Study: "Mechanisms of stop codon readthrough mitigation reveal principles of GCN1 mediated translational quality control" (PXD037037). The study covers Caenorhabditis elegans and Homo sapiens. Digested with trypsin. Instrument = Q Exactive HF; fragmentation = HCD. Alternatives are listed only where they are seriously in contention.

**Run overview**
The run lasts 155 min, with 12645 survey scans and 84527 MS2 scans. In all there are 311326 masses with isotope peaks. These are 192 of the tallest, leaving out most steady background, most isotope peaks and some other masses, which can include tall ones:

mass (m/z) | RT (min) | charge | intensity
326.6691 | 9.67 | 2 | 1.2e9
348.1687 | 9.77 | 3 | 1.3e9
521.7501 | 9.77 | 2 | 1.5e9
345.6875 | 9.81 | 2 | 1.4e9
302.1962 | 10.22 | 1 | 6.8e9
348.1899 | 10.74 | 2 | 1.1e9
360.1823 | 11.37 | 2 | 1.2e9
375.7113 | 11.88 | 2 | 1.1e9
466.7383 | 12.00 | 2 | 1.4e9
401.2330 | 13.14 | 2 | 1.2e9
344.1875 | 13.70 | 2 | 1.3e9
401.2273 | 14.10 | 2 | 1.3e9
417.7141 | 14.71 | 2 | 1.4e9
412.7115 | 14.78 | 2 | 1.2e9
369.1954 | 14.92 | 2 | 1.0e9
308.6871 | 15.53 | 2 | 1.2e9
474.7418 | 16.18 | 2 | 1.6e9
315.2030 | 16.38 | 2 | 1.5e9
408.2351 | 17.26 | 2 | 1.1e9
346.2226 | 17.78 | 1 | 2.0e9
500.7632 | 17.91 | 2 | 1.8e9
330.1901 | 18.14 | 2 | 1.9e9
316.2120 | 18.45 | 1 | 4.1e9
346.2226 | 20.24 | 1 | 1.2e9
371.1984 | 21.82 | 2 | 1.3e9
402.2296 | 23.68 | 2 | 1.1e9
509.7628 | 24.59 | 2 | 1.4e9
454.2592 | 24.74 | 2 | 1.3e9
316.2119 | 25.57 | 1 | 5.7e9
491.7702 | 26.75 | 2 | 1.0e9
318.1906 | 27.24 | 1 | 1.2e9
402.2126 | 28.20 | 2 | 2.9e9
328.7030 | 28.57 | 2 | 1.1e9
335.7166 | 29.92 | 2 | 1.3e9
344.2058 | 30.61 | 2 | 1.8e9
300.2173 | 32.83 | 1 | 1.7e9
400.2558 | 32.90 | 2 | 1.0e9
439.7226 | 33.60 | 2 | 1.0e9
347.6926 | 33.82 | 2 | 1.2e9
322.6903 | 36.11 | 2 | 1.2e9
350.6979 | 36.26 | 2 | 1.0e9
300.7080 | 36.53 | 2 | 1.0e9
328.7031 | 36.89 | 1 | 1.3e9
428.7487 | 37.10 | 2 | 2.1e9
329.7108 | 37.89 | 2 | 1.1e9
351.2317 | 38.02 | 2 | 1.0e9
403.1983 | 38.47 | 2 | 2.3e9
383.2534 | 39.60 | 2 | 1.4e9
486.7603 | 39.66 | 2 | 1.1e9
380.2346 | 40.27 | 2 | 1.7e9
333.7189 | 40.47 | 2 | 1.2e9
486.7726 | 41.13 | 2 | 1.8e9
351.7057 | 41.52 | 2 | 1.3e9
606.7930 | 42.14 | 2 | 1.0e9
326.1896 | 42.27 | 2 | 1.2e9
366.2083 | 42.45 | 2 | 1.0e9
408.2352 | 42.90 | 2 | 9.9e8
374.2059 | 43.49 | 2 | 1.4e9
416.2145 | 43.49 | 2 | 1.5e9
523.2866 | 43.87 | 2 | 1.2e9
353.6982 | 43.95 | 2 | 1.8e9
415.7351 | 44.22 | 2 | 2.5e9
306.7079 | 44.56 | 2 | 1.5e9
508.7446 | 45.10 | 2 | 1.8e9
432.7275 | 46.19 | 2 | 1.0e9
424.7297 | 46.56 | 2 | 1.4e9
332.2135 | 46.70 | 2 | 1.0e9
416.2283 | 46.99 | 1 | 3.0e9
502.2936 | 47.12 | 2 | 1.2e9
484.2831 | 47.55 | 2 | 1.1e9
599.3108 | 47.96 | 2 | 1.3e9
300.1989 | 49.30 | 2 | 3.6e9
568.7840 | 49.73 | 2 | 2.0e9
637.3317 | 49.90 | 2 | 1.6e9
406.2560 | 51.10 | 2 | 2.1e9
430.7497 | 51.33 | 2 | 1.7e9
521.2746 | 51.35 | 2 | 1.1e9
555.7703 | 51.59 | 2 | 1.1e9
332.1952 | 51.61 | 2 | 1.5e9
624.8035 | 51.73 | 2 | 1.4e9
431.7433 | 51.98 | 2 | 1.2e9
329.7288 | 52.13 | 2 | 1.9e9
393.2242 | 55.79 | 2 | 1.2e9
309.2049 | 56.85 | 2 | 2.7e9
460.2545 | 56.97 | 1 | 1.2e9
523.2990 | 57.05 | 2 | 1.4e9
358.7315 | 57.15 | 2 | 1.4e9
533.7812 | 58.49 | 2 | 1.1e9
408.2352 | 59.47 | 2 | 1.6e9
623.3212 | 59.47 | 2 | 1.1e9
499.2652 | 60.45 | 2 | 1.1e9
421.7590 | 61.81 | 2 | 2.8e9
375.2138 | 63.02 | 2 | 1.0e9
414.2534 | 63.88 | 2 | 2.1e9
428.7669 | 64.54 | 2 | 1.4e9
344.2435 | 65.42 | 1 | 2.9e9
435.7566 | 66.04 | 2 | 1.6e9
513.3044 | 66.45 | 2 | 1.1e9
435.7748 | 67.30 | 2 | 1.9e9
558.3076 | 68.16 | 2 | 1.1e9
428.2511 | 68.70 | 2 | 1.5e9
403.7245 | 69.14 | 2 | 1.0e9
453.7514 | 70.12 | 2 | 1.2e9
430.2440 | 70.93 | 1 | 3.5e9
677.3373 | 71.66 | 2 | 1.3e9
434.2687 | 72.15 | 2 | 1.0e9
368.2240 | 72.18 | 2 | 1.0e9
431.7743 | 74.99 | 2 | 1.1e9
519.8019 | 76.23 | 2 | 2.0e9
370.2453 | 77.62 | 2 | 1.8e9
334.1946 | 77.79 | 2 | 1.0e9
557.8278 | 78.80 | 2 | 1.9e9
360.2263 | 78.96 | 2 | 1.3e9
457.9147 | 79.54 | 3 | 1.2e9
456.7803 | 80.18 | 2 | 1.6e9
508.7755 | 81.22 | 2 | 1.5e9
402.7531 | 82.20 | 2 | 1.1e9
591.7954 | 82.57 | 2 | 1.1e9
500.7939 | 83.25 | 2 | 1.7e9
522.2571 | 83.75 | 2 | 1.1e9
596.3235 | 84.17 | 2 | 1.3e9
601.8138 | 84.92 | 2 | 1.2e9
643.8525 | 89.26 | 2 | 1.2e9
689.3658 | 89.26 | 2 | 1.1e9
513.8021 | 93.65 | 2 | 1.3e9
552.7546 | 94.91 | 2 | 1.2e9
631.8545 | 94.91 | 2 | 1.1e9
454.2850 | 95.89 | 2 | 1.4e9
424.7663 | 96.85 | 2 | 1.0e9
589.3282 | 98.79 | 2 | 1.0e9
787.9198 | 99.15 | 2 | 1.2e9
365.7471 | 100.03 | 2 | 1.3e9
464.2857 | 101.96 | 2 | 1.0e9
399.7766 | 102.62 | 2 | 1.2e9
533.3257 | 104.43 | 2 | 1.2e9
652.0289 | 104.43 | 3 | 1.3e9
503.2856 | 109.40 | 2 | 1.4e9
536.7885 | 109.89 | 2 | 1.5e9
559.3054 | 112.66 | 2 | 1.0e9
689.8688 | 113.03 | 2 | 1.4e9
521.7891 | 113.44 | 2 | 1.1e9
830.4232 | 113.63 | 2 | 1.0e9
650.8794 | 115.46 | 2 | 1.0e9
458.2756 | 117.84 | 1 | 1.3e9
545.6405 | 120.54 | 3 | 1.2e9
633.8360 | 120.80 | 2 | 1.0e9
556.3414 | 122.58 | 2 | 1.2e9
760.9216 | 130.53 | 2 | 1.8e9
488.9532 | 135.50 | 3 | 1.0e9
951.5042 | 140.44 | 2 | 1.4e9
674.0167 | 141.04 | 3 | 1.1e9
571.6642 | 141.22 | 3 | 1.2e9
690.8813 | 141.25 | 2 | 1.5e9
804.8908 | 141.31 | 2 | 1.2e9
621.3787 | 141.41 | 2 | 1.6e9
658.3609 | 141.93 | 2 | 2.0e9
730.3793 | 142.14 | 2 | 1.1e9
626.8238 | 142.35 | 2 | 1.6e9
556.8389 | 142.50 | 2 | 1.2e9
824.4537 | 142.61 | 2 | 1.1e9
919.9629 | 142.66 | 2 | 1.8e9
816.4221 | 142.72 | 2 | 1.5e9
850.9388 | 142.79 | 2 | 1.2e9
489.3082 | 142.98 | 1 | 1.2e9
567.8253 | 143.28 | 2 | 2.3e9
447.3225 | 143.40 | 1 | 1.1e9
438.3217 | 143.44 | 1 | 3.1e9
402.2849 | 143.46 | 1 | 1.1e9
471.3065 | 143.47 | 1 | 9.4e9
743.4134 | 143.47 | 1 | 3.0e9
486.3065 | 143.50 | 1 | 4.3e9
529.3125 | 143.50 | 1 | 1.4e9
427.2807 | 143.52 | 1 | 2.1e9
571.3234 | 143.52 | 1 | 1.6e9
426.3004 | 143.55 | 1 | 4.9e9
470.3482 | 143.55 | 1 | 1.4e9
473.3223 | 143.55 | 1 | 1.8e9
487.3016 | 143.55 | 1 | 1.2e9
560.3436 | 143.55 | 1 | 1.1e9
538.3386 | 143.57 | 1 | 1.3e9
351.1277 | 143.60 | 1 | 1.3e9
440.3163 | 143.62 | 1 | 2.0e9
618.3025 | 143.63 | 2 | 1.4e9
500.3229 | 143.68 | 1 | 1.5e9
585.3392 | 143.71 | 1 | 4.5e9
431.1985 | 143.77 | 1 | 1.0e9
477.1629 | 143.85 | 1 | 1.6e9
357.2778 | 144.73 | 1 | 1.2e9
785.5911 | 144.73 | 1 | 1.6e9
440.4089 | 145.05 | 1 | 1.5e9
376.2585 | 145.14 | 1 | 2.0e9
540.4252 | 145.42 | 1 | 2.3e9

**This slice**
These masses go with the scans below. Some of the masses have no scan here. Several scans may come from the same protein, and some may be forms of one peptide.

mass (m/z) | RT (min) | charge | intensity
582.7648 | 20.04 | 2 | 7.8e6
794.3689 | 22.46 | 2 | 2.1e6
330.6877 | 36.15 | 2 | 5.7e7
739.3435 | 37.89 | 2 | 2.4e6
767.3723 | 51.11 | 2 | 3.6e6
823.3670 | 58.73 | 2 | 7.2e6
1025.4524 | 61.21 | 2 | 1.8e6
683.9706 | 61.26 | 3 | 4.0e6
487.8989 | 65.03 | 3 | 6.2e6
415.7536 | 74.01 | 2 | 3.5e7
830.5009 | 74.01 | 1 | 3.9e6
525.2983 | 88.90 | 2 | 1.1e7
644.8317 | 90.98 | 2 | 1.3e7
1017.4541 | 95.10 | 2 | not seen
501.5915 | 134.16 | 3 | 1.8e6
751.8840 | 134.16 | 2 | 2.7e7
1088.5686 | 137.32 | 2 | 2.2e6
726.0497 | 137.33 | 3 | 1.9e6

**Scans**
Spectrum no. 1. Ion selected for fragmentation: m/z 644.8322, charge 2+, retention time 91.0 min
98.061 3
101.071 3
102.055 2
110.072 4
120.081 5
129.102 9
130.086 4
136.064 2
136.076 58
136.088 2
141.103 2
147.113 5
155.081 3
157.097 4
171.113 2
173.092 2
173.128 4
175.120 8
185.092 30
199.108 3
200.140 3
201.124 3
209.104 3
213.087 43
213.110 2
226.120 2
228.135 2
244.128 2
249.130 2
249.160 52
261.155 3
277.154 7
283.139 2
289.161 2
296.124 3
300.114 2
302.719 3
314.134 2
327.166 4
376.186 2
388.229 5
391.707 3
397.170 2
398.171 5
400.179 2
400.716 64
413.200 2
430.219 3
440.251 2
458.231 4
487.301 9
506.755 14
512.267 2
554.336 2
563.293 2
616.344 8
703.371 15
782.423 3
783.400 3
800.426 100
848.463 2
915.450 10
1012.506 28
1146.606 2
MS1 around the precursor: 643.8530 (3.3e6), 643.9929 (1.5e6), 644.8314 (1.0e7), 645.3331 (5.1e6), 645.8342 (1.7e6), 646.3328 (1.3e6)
Labelled peaks:
  175.12 y1
  289.16 y2
  388.23 y3
  487.30 y4
  616.34 y5
  703.37 y6
  800.43 y7
  400.72 y7(2+)
  915.45 y8
  458.23 y8(2+)
  1012.51 y9
  506.76 y9(2+)
  563.29 y10(2+)
  277.15 b2
  782.42 y7-H2O
  783.40 y7-NH3
  391.71 y7-H2O(2+)
  249.16 a2
  157.10 int(PS-CO)
  185.09 int(PS)
  213.09 int(PD)
  296.12 int(PSE-H2O)
  314.13 int(PSE)
  397.17 int(PDPS)
  413.20 int(PSEV)
  102.06 E immonium
  136.08 Y immonium
ID: YLPDPSEVVNR
Reliability: high, 99%
Protein: Elongation factor G, mitochondrial (gfm-1, Q9XV52)

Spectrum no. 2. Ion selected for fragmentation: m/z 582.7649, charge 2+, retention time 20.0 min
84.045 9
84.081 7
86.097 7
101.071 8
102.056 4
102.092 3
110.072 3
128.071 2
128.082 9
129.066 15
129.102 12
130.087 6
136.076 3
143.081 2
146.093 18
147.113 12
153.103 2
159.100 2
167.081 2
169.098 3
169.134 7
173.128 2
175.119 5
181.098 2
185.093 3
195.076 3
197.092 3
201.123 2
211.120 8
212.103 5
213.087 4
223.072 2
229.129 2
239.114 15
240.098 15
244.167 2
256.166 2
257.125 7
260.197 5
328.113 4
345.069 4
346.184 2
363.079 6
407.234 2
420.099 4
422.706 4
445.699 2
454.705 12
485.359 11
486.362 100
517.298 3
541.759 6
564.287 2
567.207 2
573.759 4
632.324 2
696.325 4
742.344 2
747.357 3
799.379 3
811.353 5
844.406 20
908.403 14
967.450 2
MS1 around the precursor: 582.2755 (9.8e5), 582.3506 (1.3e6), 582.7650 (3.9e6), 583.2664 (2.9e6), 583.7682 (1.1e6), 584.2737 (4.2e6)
Labelled peaks:
  147.11 y1
  260.20 y2
  407.23 y3
  696.33 y6
  811.35 y7
  908.40 y8
  454.71 y8(2+)
  257.13 b2
  129.10 y1-H2O
  130.09 y1-NH3
  517.30 y5-CH4SO
  632.32 y6-CH4SO
  747.36 y7-CH4SO
  844.41 y8-CH4SO
  422.71 y8-CH4SO(2+)
  445.70 y8-H2O(2+)
  239.11 b2-H2O
  240.10 b2-NH3
  567.21 b5-NH3
  101.07 a1
  229.13 a2
  573.76 prec-H2O(2+)
  328.11 int(PDD)
  84.05 Q-NH3 immonium
  84.08 K-NH3 immonium
  86.10 L/I immonium
ID: QQPDDSSM[Oxidation]LK
Reliability: high, 99%
Protein: Mitochondrial import inner membrane translocase subunit TIM50 (scpl-4, Q22647)

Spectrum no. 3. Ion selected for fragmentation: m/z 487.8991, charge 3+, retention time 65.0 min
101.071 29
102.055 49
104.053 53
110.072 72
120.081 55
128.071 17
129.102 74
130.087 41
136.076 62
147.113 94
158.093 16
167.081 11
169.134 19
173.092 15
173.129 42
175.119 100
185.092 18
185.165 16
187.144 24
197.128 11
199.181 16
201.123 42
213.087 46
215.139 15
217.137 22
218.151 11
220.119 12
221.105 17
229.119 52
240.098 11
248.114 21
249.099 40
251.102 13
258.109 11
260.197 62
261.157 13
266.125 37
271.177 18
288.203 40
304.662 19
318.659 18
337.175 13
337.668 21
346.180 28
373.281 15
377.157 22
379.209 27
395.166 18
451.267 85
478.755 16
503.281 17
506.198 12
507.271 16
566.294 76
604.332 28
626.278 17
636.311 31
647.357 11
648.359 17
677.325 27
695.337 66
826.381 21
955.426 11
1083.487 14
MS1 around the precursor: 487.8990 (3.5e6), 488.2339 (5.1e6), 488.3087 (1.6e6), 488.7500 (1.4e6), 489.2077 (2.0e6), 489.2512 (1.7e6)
Labelled peaks:
  175.12 y1
  288.20 y2
  451.27 y3
  566.29 y4
  695.34 y5
  826.38 y6
  955.43 y7
  1083.49 y8
  379.21 b3
  507.27 b4
  636.31 b5
  318.66 b5(2+)
  158.09 y1-NH3
  271.18 y2-NH3
  677.33 y5-H2O
  377.16 int(HQE-H2O)
  395.17 int(HQE)
  101.07 Q immonium
  102.06 E immonium
  104.05 M immonium
  110.07 H immonium
  136.08 Y immonium
ID: LQHQEMEDYLR
Reliability: high, 99%
Protein: Cytochrome c oxidase assembly protein COX14 (CELE_T07A9.15, A2V8C7)

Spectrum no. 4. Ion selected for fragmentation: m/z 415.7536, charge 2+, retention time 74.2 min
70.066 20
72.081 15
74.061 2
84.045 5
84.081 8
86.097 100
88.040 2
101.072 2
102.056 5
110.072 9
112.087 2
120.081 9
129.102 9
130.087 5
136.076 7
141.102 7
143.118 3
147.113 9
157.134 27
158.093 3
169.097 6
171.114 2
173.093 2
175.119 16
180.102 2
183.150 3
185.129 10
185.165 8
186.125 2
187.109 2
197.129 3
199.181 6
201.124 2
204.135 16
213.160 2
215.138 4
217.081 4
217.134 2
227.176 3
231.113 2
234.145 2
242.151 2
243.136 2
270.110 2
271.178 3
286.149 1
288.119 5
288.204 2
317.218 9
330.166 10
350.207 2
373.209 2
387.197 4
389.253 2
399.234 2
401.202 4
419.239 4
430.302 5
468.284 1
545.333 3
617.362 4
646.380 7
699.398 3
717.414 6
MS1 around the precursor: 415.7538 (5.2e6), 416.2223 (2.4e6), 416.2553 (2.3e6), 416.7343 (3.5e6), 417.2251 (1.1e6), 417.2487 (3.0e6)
Labelled peaks:
  147.11 y1
  204.14 y2
  317.22 y3
  430.30 y4
  545.33 y5
  646.38 y6
  717.41 y7
  185.13 b2
  401.20 b4
  129.10 y1-H2O
  130.09 y1-NH3
  186.13 y2-H2O
  187.11 y2-NH3
  699.40 y7-H2O
  350.21 y7-H2O(2+)
  157.13 a2
  373.21 a4
  143.12 int(LG-CO)
  171.11 int(LG)
  173.09 int(AT)
  199.18 int(LL-CO)
  217.08 int(TD)
  227.18 int(LL)
  270.11 int(ATD-H2O)
  288.12 int(ATD)
  330.17 int(TDL)
  74.06 T immonium
  84.08 K-NH3 immonium
  86.10 L/I immonium
  88.04 D immonium
ID: LATDLLGK
Reliability: high, 99%
Protein: DOMON domain-containing protein (CELE_R09F10.8, Q23031)

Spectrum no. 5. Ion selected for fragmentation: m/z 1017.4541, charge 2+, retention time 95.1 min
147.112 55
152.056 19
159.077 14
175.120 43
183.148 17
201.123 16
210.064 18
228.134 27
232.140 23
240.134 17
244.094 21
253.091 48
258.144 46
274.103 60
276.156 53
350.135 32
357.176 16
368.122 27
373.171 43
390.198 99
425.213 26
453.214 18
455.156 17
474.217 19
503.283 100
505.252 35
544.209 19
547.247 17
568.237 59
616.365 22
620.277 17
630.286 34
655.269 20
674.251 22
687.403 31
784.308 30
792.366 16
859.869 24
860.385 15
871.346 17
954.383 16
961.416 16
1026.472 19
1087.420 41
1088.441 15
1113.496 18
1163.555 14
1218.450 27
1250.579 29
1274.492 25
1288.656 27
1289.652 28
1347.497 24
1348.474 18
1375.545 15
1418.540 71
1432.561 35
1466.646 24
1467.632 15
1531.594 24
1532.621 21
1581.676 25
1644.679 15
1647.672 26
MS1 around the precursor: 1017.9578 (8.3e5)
Labelled peaks:
  147.11 y1
  276.16 y2
  390.20 y3
  503.28 y4
  616.37 y5
  687.40 y6
  1163.56 y10
  1250.58 y11
  1466.65 y13
  1581.68 y14
  859.87 y15(2+)
  201.12 b2
  453.21 b4
  568.24 b5
  655.27 b6
  784.31 b7
  871.35 b8
  1087.42 b10
  544.21 b10(2+)
  1218.45 b11
  1347.50 b12
  674.25 b12(2+)
  1418.54 b13
  1531.59 b14
  1644.68 b15
  258.14 y2-H2O
  373.17 y3-NH3
  954.38 b9-H2O
  425.21 a4
  228.13 int(LN)
  244.09 int(NE)
  253.09 int(DH)
  357.18 int(LNE)
  368.12 int(DHD)
ID: LSDHDSESTDMEAILNEK
Reliability: high, 99%
Protein: DOMON domain-containing protein (CELE_R09F10.8, Q23031)

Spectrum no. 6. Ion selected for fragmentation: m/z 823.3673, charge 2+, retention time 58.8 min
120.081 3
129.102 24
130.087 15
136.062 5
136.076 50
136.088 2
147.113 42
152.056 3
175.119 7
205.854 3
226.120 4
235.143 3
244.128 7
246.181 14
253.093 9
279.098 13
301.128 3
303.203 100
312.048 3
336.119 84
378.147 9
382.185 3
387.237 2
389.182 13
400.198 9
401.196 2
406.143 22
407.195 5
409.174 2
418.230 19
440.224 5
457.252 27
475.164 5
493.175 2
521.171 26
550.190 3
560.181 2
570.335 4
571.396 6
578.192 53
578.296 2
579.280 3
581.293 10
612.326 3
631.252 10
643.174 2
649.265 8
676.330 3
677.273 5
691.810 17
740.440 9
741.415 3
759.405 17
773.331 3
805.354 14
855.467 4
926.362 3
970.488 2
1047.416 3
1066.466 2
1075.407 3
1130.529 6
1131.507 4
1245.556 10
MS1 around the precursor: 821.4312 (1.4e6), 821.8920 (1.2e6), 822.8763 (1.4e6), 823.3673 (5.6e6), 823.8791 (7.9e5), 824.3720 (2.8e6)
Labelled peaks:
  175.12 y1
  457.25 y4
  570.34 y5
  740.44 y7
  855.47 y8
  970.49 y9
  1130.53 y10
  1245.56 y11
  691.81 y12(2+)
  773.33 y13(2+)
  400.20 b3
  1075.41 b9
  440.22 y4-NH3
  382.19 b3-H2O
  235.14 a2
  1047.42 a9
  136.08 Y immonium
ID: VYHDC[Carbamidomethyl]DDGIIPGQR with an M+1 precursor
Reliability: very low, 25%
Protein: Transthyretin-like family protein (ttr-51, O62289), if the peptide is right

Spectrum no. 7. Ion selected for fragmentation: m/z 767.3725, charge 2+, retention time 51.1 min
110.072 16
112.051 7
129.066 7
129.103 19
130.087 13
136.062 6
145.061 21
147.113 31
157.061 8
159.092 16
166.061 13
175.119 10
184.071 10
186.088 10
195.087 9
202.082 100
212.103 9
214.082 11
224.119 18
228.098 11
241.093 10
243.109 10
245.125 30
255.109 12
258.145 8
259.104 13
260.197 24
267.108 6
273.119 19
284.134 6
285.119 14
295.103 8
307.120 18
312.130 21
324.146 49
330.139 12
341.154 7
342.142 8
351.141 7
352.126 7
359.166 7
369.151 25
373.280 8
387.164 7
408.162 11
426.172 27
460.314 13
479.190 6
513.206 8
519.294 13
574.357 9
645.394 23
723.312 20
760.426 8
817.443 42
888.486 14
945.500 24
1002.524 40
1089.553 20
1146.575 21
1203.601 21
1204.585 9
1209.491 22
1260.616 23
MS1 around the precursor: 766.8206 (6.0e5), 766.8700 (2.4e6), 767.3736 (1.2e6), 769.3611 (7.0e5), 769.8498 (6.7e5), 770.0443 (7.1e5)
Labelled peaks:
  147.11 y1
  260.20 y2
  373.28 y3
  460.31 y4
  574.36 y5
  645.39 y6
  760.43 y7
  817.44 y8
  888.49 y9
  945.50 y10
  1002.52 y11
  1089.55 y12
  1146.58 y13
  1203.60 y14
  1260.62 y15
  145.06 b2
  202.08 b3
  273.12 b4
  330.14 b5
  387.16 b6
  129.10 y1-H2O
  130.09 y1-NH3
  184.07 b3-H2O
  255.11 b4-H2O
  312.13 b5-H2O
  369.15 b6-H2O
  426.17 b7-H2O
  513.21 b8-H2O
  245.13 a4
  359.17 a6
  129.07 int(GA)
  186.09 int(AN)
  243.11 int(GGAG)
  259.10 int(GGGS)
ID: SGGAGGGSGGAGDANSLLK with an M+1 precursor
Reliability: high, 99%
Protein: a variant or close relative of Uncharacterized protein (CELE_Y4C6A.4, Q8MXU0)

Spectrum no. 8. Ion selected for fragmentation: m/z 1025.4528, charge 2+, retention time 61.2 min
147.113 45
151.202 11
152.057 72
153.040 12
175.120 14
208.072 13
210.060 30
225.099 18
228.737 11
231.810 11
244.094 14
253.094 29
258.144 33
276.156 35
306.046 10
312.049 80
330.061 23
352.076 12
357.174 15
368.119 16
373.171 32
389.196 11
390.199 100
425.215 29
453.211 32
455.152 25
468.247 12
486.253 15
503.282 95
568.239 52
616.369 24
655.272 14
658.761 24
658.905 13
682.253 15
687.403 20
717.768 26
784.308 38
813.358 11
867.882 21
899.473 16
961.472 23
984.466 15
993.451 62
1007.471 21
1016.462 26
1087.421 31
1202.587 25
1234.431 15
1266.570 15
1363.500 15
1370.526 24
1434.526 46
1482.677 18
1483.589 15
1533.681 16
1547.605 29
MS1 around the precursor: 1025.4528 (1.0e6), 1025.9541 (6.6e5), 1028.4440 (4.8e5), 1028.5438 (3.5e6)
Against scan 5, the neutral mass is about 16.00 Da heavier. Shared peaks include that scan's b7, b10, y1, y2, y3, y4, y5 and y6. Moved by the same mass, divided by the ion's charge: that scan's b11 to 1234.43, b12 to 1363.50, b12(2+) to 682.25, b13 to 1434.53, b14 to 1547.61.
Labelled peaks:
  147.11 y1
  276.16 y2
  390.20 y3
  503.28 y4
  616.37 y5
  687.40 y6
  1266.57 y11
  1482.68 y13
  867.88 y15(2+)
  453.21 b4
  568.24 b5
  655.27 b6
  784.31 b7
  1087.42 b10
  1234.43 b11
  1363.50 b12
  682.25 b12(2+)
  1434.53 b13
  717.77 b13(2+)
  1547.61 b14
  258.14 y2-H2O
  373.17 y3-NH3
  486.25 y4-NH3
  1202.59 y11-CH4SO
  425.22 a4
  993.45 prec-CH4SO(2+)
  1016.46 prec-H2O(2+)
  225.10 int(DH-CO)
  244.09 int(NE)
  253.09 int(DH)
  368.12 int(DHD)
  455.15 int(SDHD)
ID: LSDHDSESTDM[Oxidation]EAILNEK
Reliability: high, 99%
Protein: DOMON domain-containing protein (CELE_R09F10.8, Q23031)

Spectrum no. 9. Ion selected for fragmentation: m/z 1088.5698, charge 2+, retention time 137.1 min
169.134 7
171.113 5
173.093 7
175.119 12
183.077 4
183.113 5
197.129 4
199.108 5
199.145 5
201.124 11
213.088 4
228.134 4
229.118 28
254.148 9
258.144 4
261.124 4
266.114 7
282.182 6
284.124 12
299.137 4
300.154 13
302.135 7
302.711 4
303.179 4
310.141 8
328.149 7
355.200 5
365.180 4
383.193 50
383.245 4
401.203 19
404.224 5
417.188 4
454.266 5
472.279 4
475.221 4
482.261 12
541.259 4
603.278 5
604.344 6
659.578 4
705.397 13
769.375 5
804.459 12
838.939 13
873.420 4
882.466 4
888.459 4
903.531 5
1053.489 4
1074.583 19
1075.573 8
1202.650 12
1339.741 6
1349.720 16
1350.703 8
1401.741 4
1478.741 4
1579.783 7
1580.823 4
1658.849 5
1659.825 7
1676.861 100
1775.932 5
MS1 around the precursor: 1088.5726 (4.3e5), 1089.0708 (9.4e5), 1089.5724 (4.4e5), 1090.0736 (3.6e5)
Labelled peaks:
  175.12 y1
  303.18 y2
  404.22 y3
  604.34 y5
  705.40 y6
  804.46 y7
  903.53 y8
  1074.58 y10
  1202.65 y11
  1349.72 y12
  1478.74 y13
  1579.78 y14
  1676.86 y15
  838.94 y15(2+)
  1775.93 y16
  888.46 y16(2+)
  229.12 b2
  300.15 b3
  401.20 b4
  1659.83 b16
  1658.85 y15-H2O
  383.19 b4-H2O
  482.26 b5-H2O
  201.12 a2
  169.13 int(VP-CO)
  171.11 int(PT-CO)
  173.09 int(AT)
  197.13 int(VP)
  199.11 int(PT)
  199.15 int(VV)
  284.12 int(EAT-H2O)
  302.14 int(EAT)
  310.14 int(PTE-H2O)
  328.15 int(PTE)
  475.22 int(PTEF)
  603.28 int(PTEFQ)
ID: VEATVPTEFQGNVVTSLTQR
Reliability: high, 99%
Protein: Elongation factor G, mitochondrial (gfm-1, Q9XV52)

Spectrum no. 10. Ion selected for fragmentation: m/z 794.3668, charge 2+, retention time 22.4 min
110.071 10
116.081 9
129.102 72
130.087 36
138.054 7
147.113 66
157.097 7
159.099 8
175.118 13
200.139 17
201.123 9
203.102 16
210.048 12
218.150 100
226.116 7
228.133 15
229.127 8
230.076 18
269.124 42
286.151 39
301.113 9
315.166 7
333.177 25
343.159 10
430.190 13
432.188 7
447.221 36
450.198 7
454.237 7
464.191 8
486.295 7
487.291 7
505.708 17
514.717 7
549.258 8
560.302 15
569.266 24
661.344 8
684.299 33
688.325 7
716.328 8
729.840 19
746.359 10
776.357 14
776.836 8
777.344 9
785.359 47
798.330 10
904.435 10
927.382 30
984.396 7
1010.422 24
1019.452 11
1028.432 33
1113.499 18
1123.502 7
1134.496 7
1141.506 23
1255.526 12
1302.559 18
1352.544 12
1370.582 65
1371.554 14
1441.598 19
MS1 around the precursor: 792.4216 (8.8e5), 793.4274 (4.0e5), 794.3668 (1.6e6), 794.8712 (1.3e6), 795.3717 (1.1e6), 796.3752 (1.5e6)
Labelled peaks:
  147.11 y1
  218.15 y2
  333.18 y3
  447.22 y4
  560.30 y5
  661.34 y6
  904.44 y8
  1019.45 y9
  1134.50 y10
  1302.56 y12
  729.84 y13(2+)
  286.15 b2
  454.24 b4
  569.27 b5
  684.30 b6
  798.33 b7
  927.38 b8
  464.19 b8(2+)
  1028.43 b9
  514.72 b9(2+)
  1141.51 b10
  1370.58 b12
  1441.60 b13
  129.10 y1-H2O
  130.09 y1-NH3
  200.14 y2-H2O
  201.12 y2-NH3
  315.17 y3-H2O
  430.19 y4-NH3
  269.12 b2-NH3
  1010.42 b9-H2O
  505.71 b9-H2O(2+)
  1123.50 b10-H2O
  1352.54 b12-H2O
  785.36 prec-H2O(2+)
  228.13 int(IN)
  230.08 int(DN)
  301.11 int(NDA)
  343.16 int(IND)
ID: ERPADDNETINDAK
Reliability: high, 99%
Protein: Uncharacterized protein (CELE_Y4C6A.4, Q8MXU0)

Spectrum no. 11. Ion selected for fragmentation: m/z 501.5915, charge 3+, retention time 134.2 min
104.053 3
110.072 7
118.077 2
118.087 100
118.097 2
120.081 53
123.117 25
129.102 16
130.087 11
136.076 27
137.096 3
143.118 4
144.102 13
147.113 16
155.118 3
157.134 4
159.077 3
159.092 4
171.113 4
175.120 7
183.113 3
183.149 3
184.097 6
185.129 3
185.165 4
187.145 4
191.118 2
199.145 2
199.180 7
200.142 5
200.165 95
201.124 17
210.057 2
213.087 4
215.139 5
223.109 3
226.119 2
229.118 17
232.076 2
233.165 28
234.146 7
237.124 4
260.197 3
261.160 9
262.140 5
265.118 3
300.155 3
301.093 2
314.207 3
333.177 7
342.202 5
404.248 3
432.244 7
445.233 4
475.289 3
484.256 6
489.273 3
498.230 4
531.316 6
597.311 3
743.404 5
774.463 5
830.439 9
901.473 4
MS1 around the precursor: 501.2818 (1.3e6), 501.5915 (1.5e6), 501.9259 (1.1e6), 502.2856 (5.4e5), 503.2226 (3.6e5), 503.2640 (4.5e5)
Labelled peaks:
  147.11 y1
  262.14 y2
  333.18 y3
  432.24 y4
  531.32 y5
  232.08 b2
  129.10 y1-H2O
  130.09 y1-NH3
  301.09 b3-H2O
  136.08 Y immonium
ID: C[Carbamidomethyl]ASYLYTLVVADK
Reliability: fairly high, 90%
Protein: Large ribosomal subunit protein eL38 (rpl-38, O17570)

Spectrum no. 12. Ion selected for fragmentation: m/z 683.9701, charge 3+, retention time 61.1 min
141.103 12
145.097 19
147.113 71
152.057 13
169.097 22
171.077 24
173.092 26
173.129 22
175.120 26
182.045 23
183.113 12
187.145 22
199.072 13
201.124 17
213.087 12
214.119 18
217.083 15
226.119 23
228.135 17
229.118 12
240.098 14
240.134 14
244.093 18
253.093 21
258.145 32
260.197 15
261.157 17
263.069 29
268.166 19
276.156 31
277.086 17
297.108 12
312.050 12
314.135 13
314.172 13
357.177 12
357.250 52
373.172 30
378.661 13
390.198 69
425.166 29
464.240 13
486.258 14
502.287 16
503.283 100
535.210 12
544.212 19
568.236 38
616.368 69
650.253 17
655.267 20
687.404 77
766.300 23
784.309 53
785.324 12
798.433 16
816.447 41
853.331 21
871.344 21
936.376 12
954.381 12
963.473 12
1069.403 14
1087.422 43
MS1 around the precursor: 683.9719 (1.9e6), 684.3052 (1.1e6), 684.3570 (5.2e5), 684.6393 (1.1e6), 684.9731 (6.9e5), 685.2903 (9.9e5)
Same neutral mass as scan 8, in a different charge state and at about the same time. The peaks in common include scan 8's b7, b10, y1, y2, y3, y4, y5 and y6.
Labelled peaks:
  147.11 y1
  276.16 y2
  390.20 y3
  503.28 y4
  616.37 y5
  687.40 y6
  816.45 y7
  201.12 b2
  568.24 b5
  655.27 b6
  784.31 b7
  871.34 b8
  1087.42 b10
  544.21 b10(2+)
  258.15 y2-H2O
  373.17 y3-NH3
  486.26 y4-NH3
  798.43 y7-H2O
  183.11 b2-H2O
  766.30 b7-H2O
  853.33 b8-H2O
  954.38 b9-H2O
  1069.40 b10-H2O
  535.21 b10-H2O(2+)
  173.13 a2
  199.07 int(SE-H2O)
  217.08 int(SE)
  228.14 int(LN)
  244.09 int(NE)
  253.09 int(DH)
  263.07 int(DM[Oxidation])
  277.09 int(M[Oxidation]E)
  314.17 int(EAI)
  357.18 int(LNE)
ID: LSDHDSESTDM[Oxidation]EAILNEK
Reliability: high, 99%
Protein: DOMON domain-containing protein (CELE_R09F10.8, Q23031)

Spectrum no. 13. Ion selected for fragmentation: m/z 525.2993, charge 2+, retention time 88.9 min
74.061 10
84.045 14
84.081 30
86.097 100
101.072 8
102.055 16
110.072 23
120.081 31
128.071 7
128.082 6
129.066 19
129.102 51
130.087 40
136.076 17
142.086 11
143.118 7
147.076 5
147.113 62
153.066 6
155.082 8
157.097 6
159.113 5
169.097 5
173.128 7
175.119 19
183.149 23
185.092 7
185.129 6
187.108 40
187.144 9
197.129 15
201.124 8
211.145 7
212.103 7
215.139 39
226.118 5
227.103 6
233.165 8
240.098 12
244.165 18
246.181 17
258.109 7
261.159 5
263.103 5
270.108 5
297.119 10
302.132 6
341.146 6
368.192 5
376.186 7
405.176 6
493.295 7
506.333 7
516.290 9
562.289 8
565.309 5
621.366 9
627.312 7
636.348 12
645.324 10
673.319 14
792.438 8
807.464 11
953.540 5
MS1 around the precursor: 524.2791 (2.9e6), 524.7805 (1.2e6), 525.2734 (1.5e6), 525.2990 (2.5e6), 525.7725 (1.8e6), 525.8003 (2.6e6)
Labelled peaks:
  147.11 y1
  246.18 y2
  506.33 y4
  621.37 y5
  807.46 y6
  129.10 y1-H2O
  130.09 y1-NH3
  673.32 b5-H2O
  102.06 a1
  215.14 a2
  516.29 prec-H2O(2+)
  376.19 int(DFL)
  562.29 int(IK[Carboxymethyl]DF)
  84.05 E-H2O immonium
  84.08 K-NH3 immonium
  86.10 L/I immonium
  120.08 F immonium
ID: EIK[Carboxymethyl]DFLVK
Reliability: medium, 75%
Protein: Large ribosomal subunit protein eL38 (rpl-38, O17570), if the peptide is right

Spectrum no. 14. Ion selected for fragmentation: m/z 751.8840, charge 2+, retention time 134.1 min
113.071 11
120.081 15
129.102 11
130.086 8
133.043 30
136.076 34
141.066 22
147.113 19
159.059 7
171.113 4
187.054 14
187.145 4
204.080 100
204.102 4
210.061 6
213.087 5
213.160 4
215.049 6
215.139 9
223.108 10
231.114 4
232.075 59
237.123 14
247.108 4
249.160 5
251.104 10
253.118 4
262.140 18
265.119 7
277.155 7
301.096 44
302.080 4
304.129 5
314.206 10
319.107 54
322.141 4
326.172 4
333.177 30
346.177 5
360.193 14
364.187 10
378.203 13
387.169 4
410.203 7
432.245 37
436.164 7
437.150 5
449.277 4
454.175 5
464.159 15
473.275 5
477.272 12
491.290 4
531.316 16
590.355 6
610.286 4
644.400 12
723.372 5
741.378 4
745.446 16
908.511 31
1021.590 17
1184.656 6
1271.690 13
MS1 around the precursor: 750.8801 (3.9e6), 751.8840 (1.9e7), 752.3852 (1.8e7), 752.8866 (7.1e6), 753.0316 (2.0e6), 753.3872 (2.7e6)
The same neutral mass as scan 11, at another charge and at about the same time. The peaks in common include that scan's b2, y1, y2, y3, y4 and y5.
Labelled peaks:
  147.11 y1
  262.14 y2
  333.18 y3
  432.25 y4
  531.32 y5
  644.40 y6
  745.45 y7
  908.51 y8
  1021.59 y9
  1184.66 y10
  1271.69 y11
  232.08 b2
  319.11 b3
  129.10 y1-H2O
  130.09 y1-NH3
  301.10 b3-H2O
  464.16 b4-H2O
  133.04 a1
  204.08 a2
  171.11 int(VA)
  187.15 int(TL-CO)
  213.16 int(LV)
  215.14 int(TL)
  223.11 int(SY-CO)
  237.12 int(YT-CO)
  247.11 int(YT-H2O)
  249.16 int(YL-CO)
  251.10 int(SY)
  265.12 int(YT)
  277.16 int(YL)
  304.13 int(ASY-H2O)
  314.21 int(TLV)
  322.14 int(ASY)
  346.18 int(SYL-H2O)
  360.19 int(LYT-H2O)
  364.19 int(SYL)
  378.20 int(LYT)
  477.27 int(YTLV)
  491.29 int(LYTL)
  136.08 Y immonium
ID: C[Carbamidomethyl]ASYLYTLVVADK
Reliability: high, 99%
Protein: Large ribosomal subunit protein eL38 (rpl-38, O17570)

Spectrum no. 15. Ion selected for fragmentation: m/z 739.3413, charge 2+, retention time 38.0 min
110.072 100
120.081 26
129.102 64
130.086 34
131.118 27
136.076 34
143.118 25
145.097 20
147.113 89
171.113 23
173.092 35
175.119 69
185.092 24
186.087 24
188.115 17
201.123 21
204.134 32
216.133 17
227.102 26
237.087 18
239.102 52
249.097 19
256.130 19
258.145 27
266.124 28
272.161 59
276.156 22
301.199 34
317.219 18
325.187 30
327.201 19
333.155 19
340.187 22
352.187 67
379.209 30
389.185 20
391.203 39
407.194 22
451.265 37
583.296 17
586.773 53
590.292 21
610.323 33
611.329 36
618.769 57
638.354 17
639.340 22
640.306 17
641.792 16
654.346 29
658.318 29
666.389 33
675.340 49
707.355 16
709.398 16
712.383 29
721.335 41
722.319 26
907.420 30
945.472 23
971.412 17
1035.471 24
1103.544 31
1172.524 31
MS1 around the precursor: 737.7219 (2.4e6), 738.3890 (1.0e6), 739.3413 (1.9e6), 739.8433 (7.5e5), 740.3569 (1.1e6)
Compared with scan 3, this peptide measures about 15.99 Da heavier. Recurring here: scan 3's b3, y1 and y3. Moved by the same mass: that scan's y7 to 971.41.
Labelled peaks:
  175.12 y1
  451.27 y3
  971.41 y7
  618.77 y9(2+)
  379.21 b3
  907.42 y7-CH4SO
  1035.47 y8-CH4SO
  586.77 y9-CH4SO(2+)
  110.07 H immonium
  136.08 Y immonium
ID: LQHQEM[Oxidation]EDYLR
Reliability: high, 98%
Protein: Cytochrome c oxidase assembly protein COX14 (CELE_T07A9.15, A2V8C7)

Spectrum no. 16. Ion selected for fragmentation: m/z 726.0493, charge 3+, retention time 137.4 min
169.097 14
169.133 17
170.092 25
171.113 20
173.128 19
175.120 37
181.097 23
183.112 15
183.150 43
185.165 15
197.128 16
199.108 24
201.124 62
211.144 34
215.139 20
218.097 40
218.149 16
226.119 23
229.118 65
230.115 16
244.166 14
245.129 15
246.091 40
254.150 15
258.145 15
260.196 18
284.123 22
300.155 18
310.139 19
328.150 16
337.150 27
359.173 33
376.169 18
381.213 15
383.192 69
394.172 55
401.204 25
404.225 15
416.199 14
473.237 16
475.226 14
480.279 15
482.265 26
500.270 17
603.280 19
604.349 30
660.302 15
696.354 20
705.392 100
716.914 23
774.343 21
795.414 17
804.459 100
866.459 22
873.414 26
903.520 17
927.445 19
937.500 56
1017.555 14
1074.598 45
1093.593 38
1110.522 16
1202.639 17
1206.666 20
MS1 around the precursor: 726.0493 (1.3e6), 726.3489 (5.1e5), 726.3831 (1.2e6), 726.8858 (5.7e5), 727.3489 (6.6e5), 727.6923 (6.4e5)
Same neutral mass as scan 9, in a different charge state and at about the same time. The peaks in common include scan 9's y1, y3, y5, y6, y7, y8, y10 and y11.
Labelled peaks:
  175.12 y1
  404.23 y3
  604.35 y5
  705.39 y6
  804.46 y7
  903.52 y8
  1017.56 y9
  1074.60 y10
  1202.64 y11
  229.12 b2
  300.16 b3
  401.20 b4
  500.27 b5
  383.19 b4-H2O
  482.27 b5-H2O
  201.12 a2
  310.14 int(PTE-H2O)
  328.15 int(PTE)
  603.28 int(PTEFQ)
  660.30 int(PTEFQG)
ID: VEATVPTEFQGNVVTSLTQR
Reliability: high, 99%
Protein: Elongation factor G, mitochondrial (gfm-1, Q9XV52)

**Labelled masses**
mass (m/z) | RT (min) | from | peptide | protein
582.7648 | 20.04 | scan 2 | QQPDDSSM[Oxidation]LK | scpl-4
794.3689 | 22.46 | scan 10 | ERPADDNETINDAK | Uncharacterized protein (Q8MXU0)
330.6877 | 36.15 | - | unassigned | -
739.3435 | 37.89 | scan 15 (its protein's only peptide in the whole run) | LQHQEM[Oxidation]EDYLR | Cytochrome c oxidase assembly protein COX14 (A2V8C7) (rests on one peptide)
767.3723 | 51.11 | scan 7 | SGGAGGGSGGAGDANSLLK with an M+1 precursor | a variant or close relative of Uncharacterized protein (Q8MXU0)
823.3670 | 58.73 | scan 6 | VYHDC[Carbamidomethyl]DDGIIPGQR with an M+1 precursor (only a guess) | ttr-51, if the peptide is right
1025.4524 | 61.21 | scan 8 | LSDHDSESTDM[Oxidation]EAILNEK | DOMON domain-containing protein (Q23031)
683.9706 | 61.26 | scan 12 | LSDHDSESTDM[Oxidation]EAILNEK | DOMON domain-containing protein (Q23031)
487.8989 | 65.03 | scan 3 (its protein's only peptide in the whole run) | LQHQEMEDYLR | Cytochrome c oxidase assembly protein COX14 (A2V8C7) (rests on one peptide)
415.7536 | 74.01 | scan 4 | LATDLLGK | DOMON domain-containing protein (Q23031)
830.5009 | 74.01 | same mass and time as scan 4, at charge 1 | LATDLLGK | DOMON domain-containing protein (Q23031)
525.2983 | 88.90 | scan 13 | EIK[Carboxymethyl]DFLVK (uncertain) | rpl-38, if the peptide is right
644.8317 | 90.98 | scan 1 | YLPDPSEVVNR | gfm-1
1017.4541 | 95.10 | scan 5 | LSDHDSESTDMEAILNEK | DOMON domain-containing protein (Q23031)
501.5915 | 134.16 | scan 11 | C[Carbamidomethyl]ASYLYTLVVADK | rpl-38
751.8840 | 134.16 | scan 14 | C[Carbamidomethyl]ASYLYTLVVADK | rpl-38
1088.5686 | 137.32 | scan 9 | VEATVPTEFQGNVVTSLTQR | gfm-1
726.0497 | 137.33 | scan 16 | VEATVPTEFQGNVVTSLTQR | gfm-1

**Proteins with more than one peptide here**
- Scans 1, 9 and 16: 2 peptides of Elongation factor G, mitochondrial (gfm-1, Q9XV52). These scans cover residues 314-324 and 649-668 of its 750 residues.
- Scans 4, 5, 8 and 12: 2 peptides of DOMON domain-containing protein (CELE_R09F10.8, Q23031). These scans cover residues 190-197 and 201-218 of its 372 residues.
- Scans 7 and 10: 2 peptides of Uncharacterized protein (CELE_Y4C6A.4, Q8MXU0) or of its close relatives.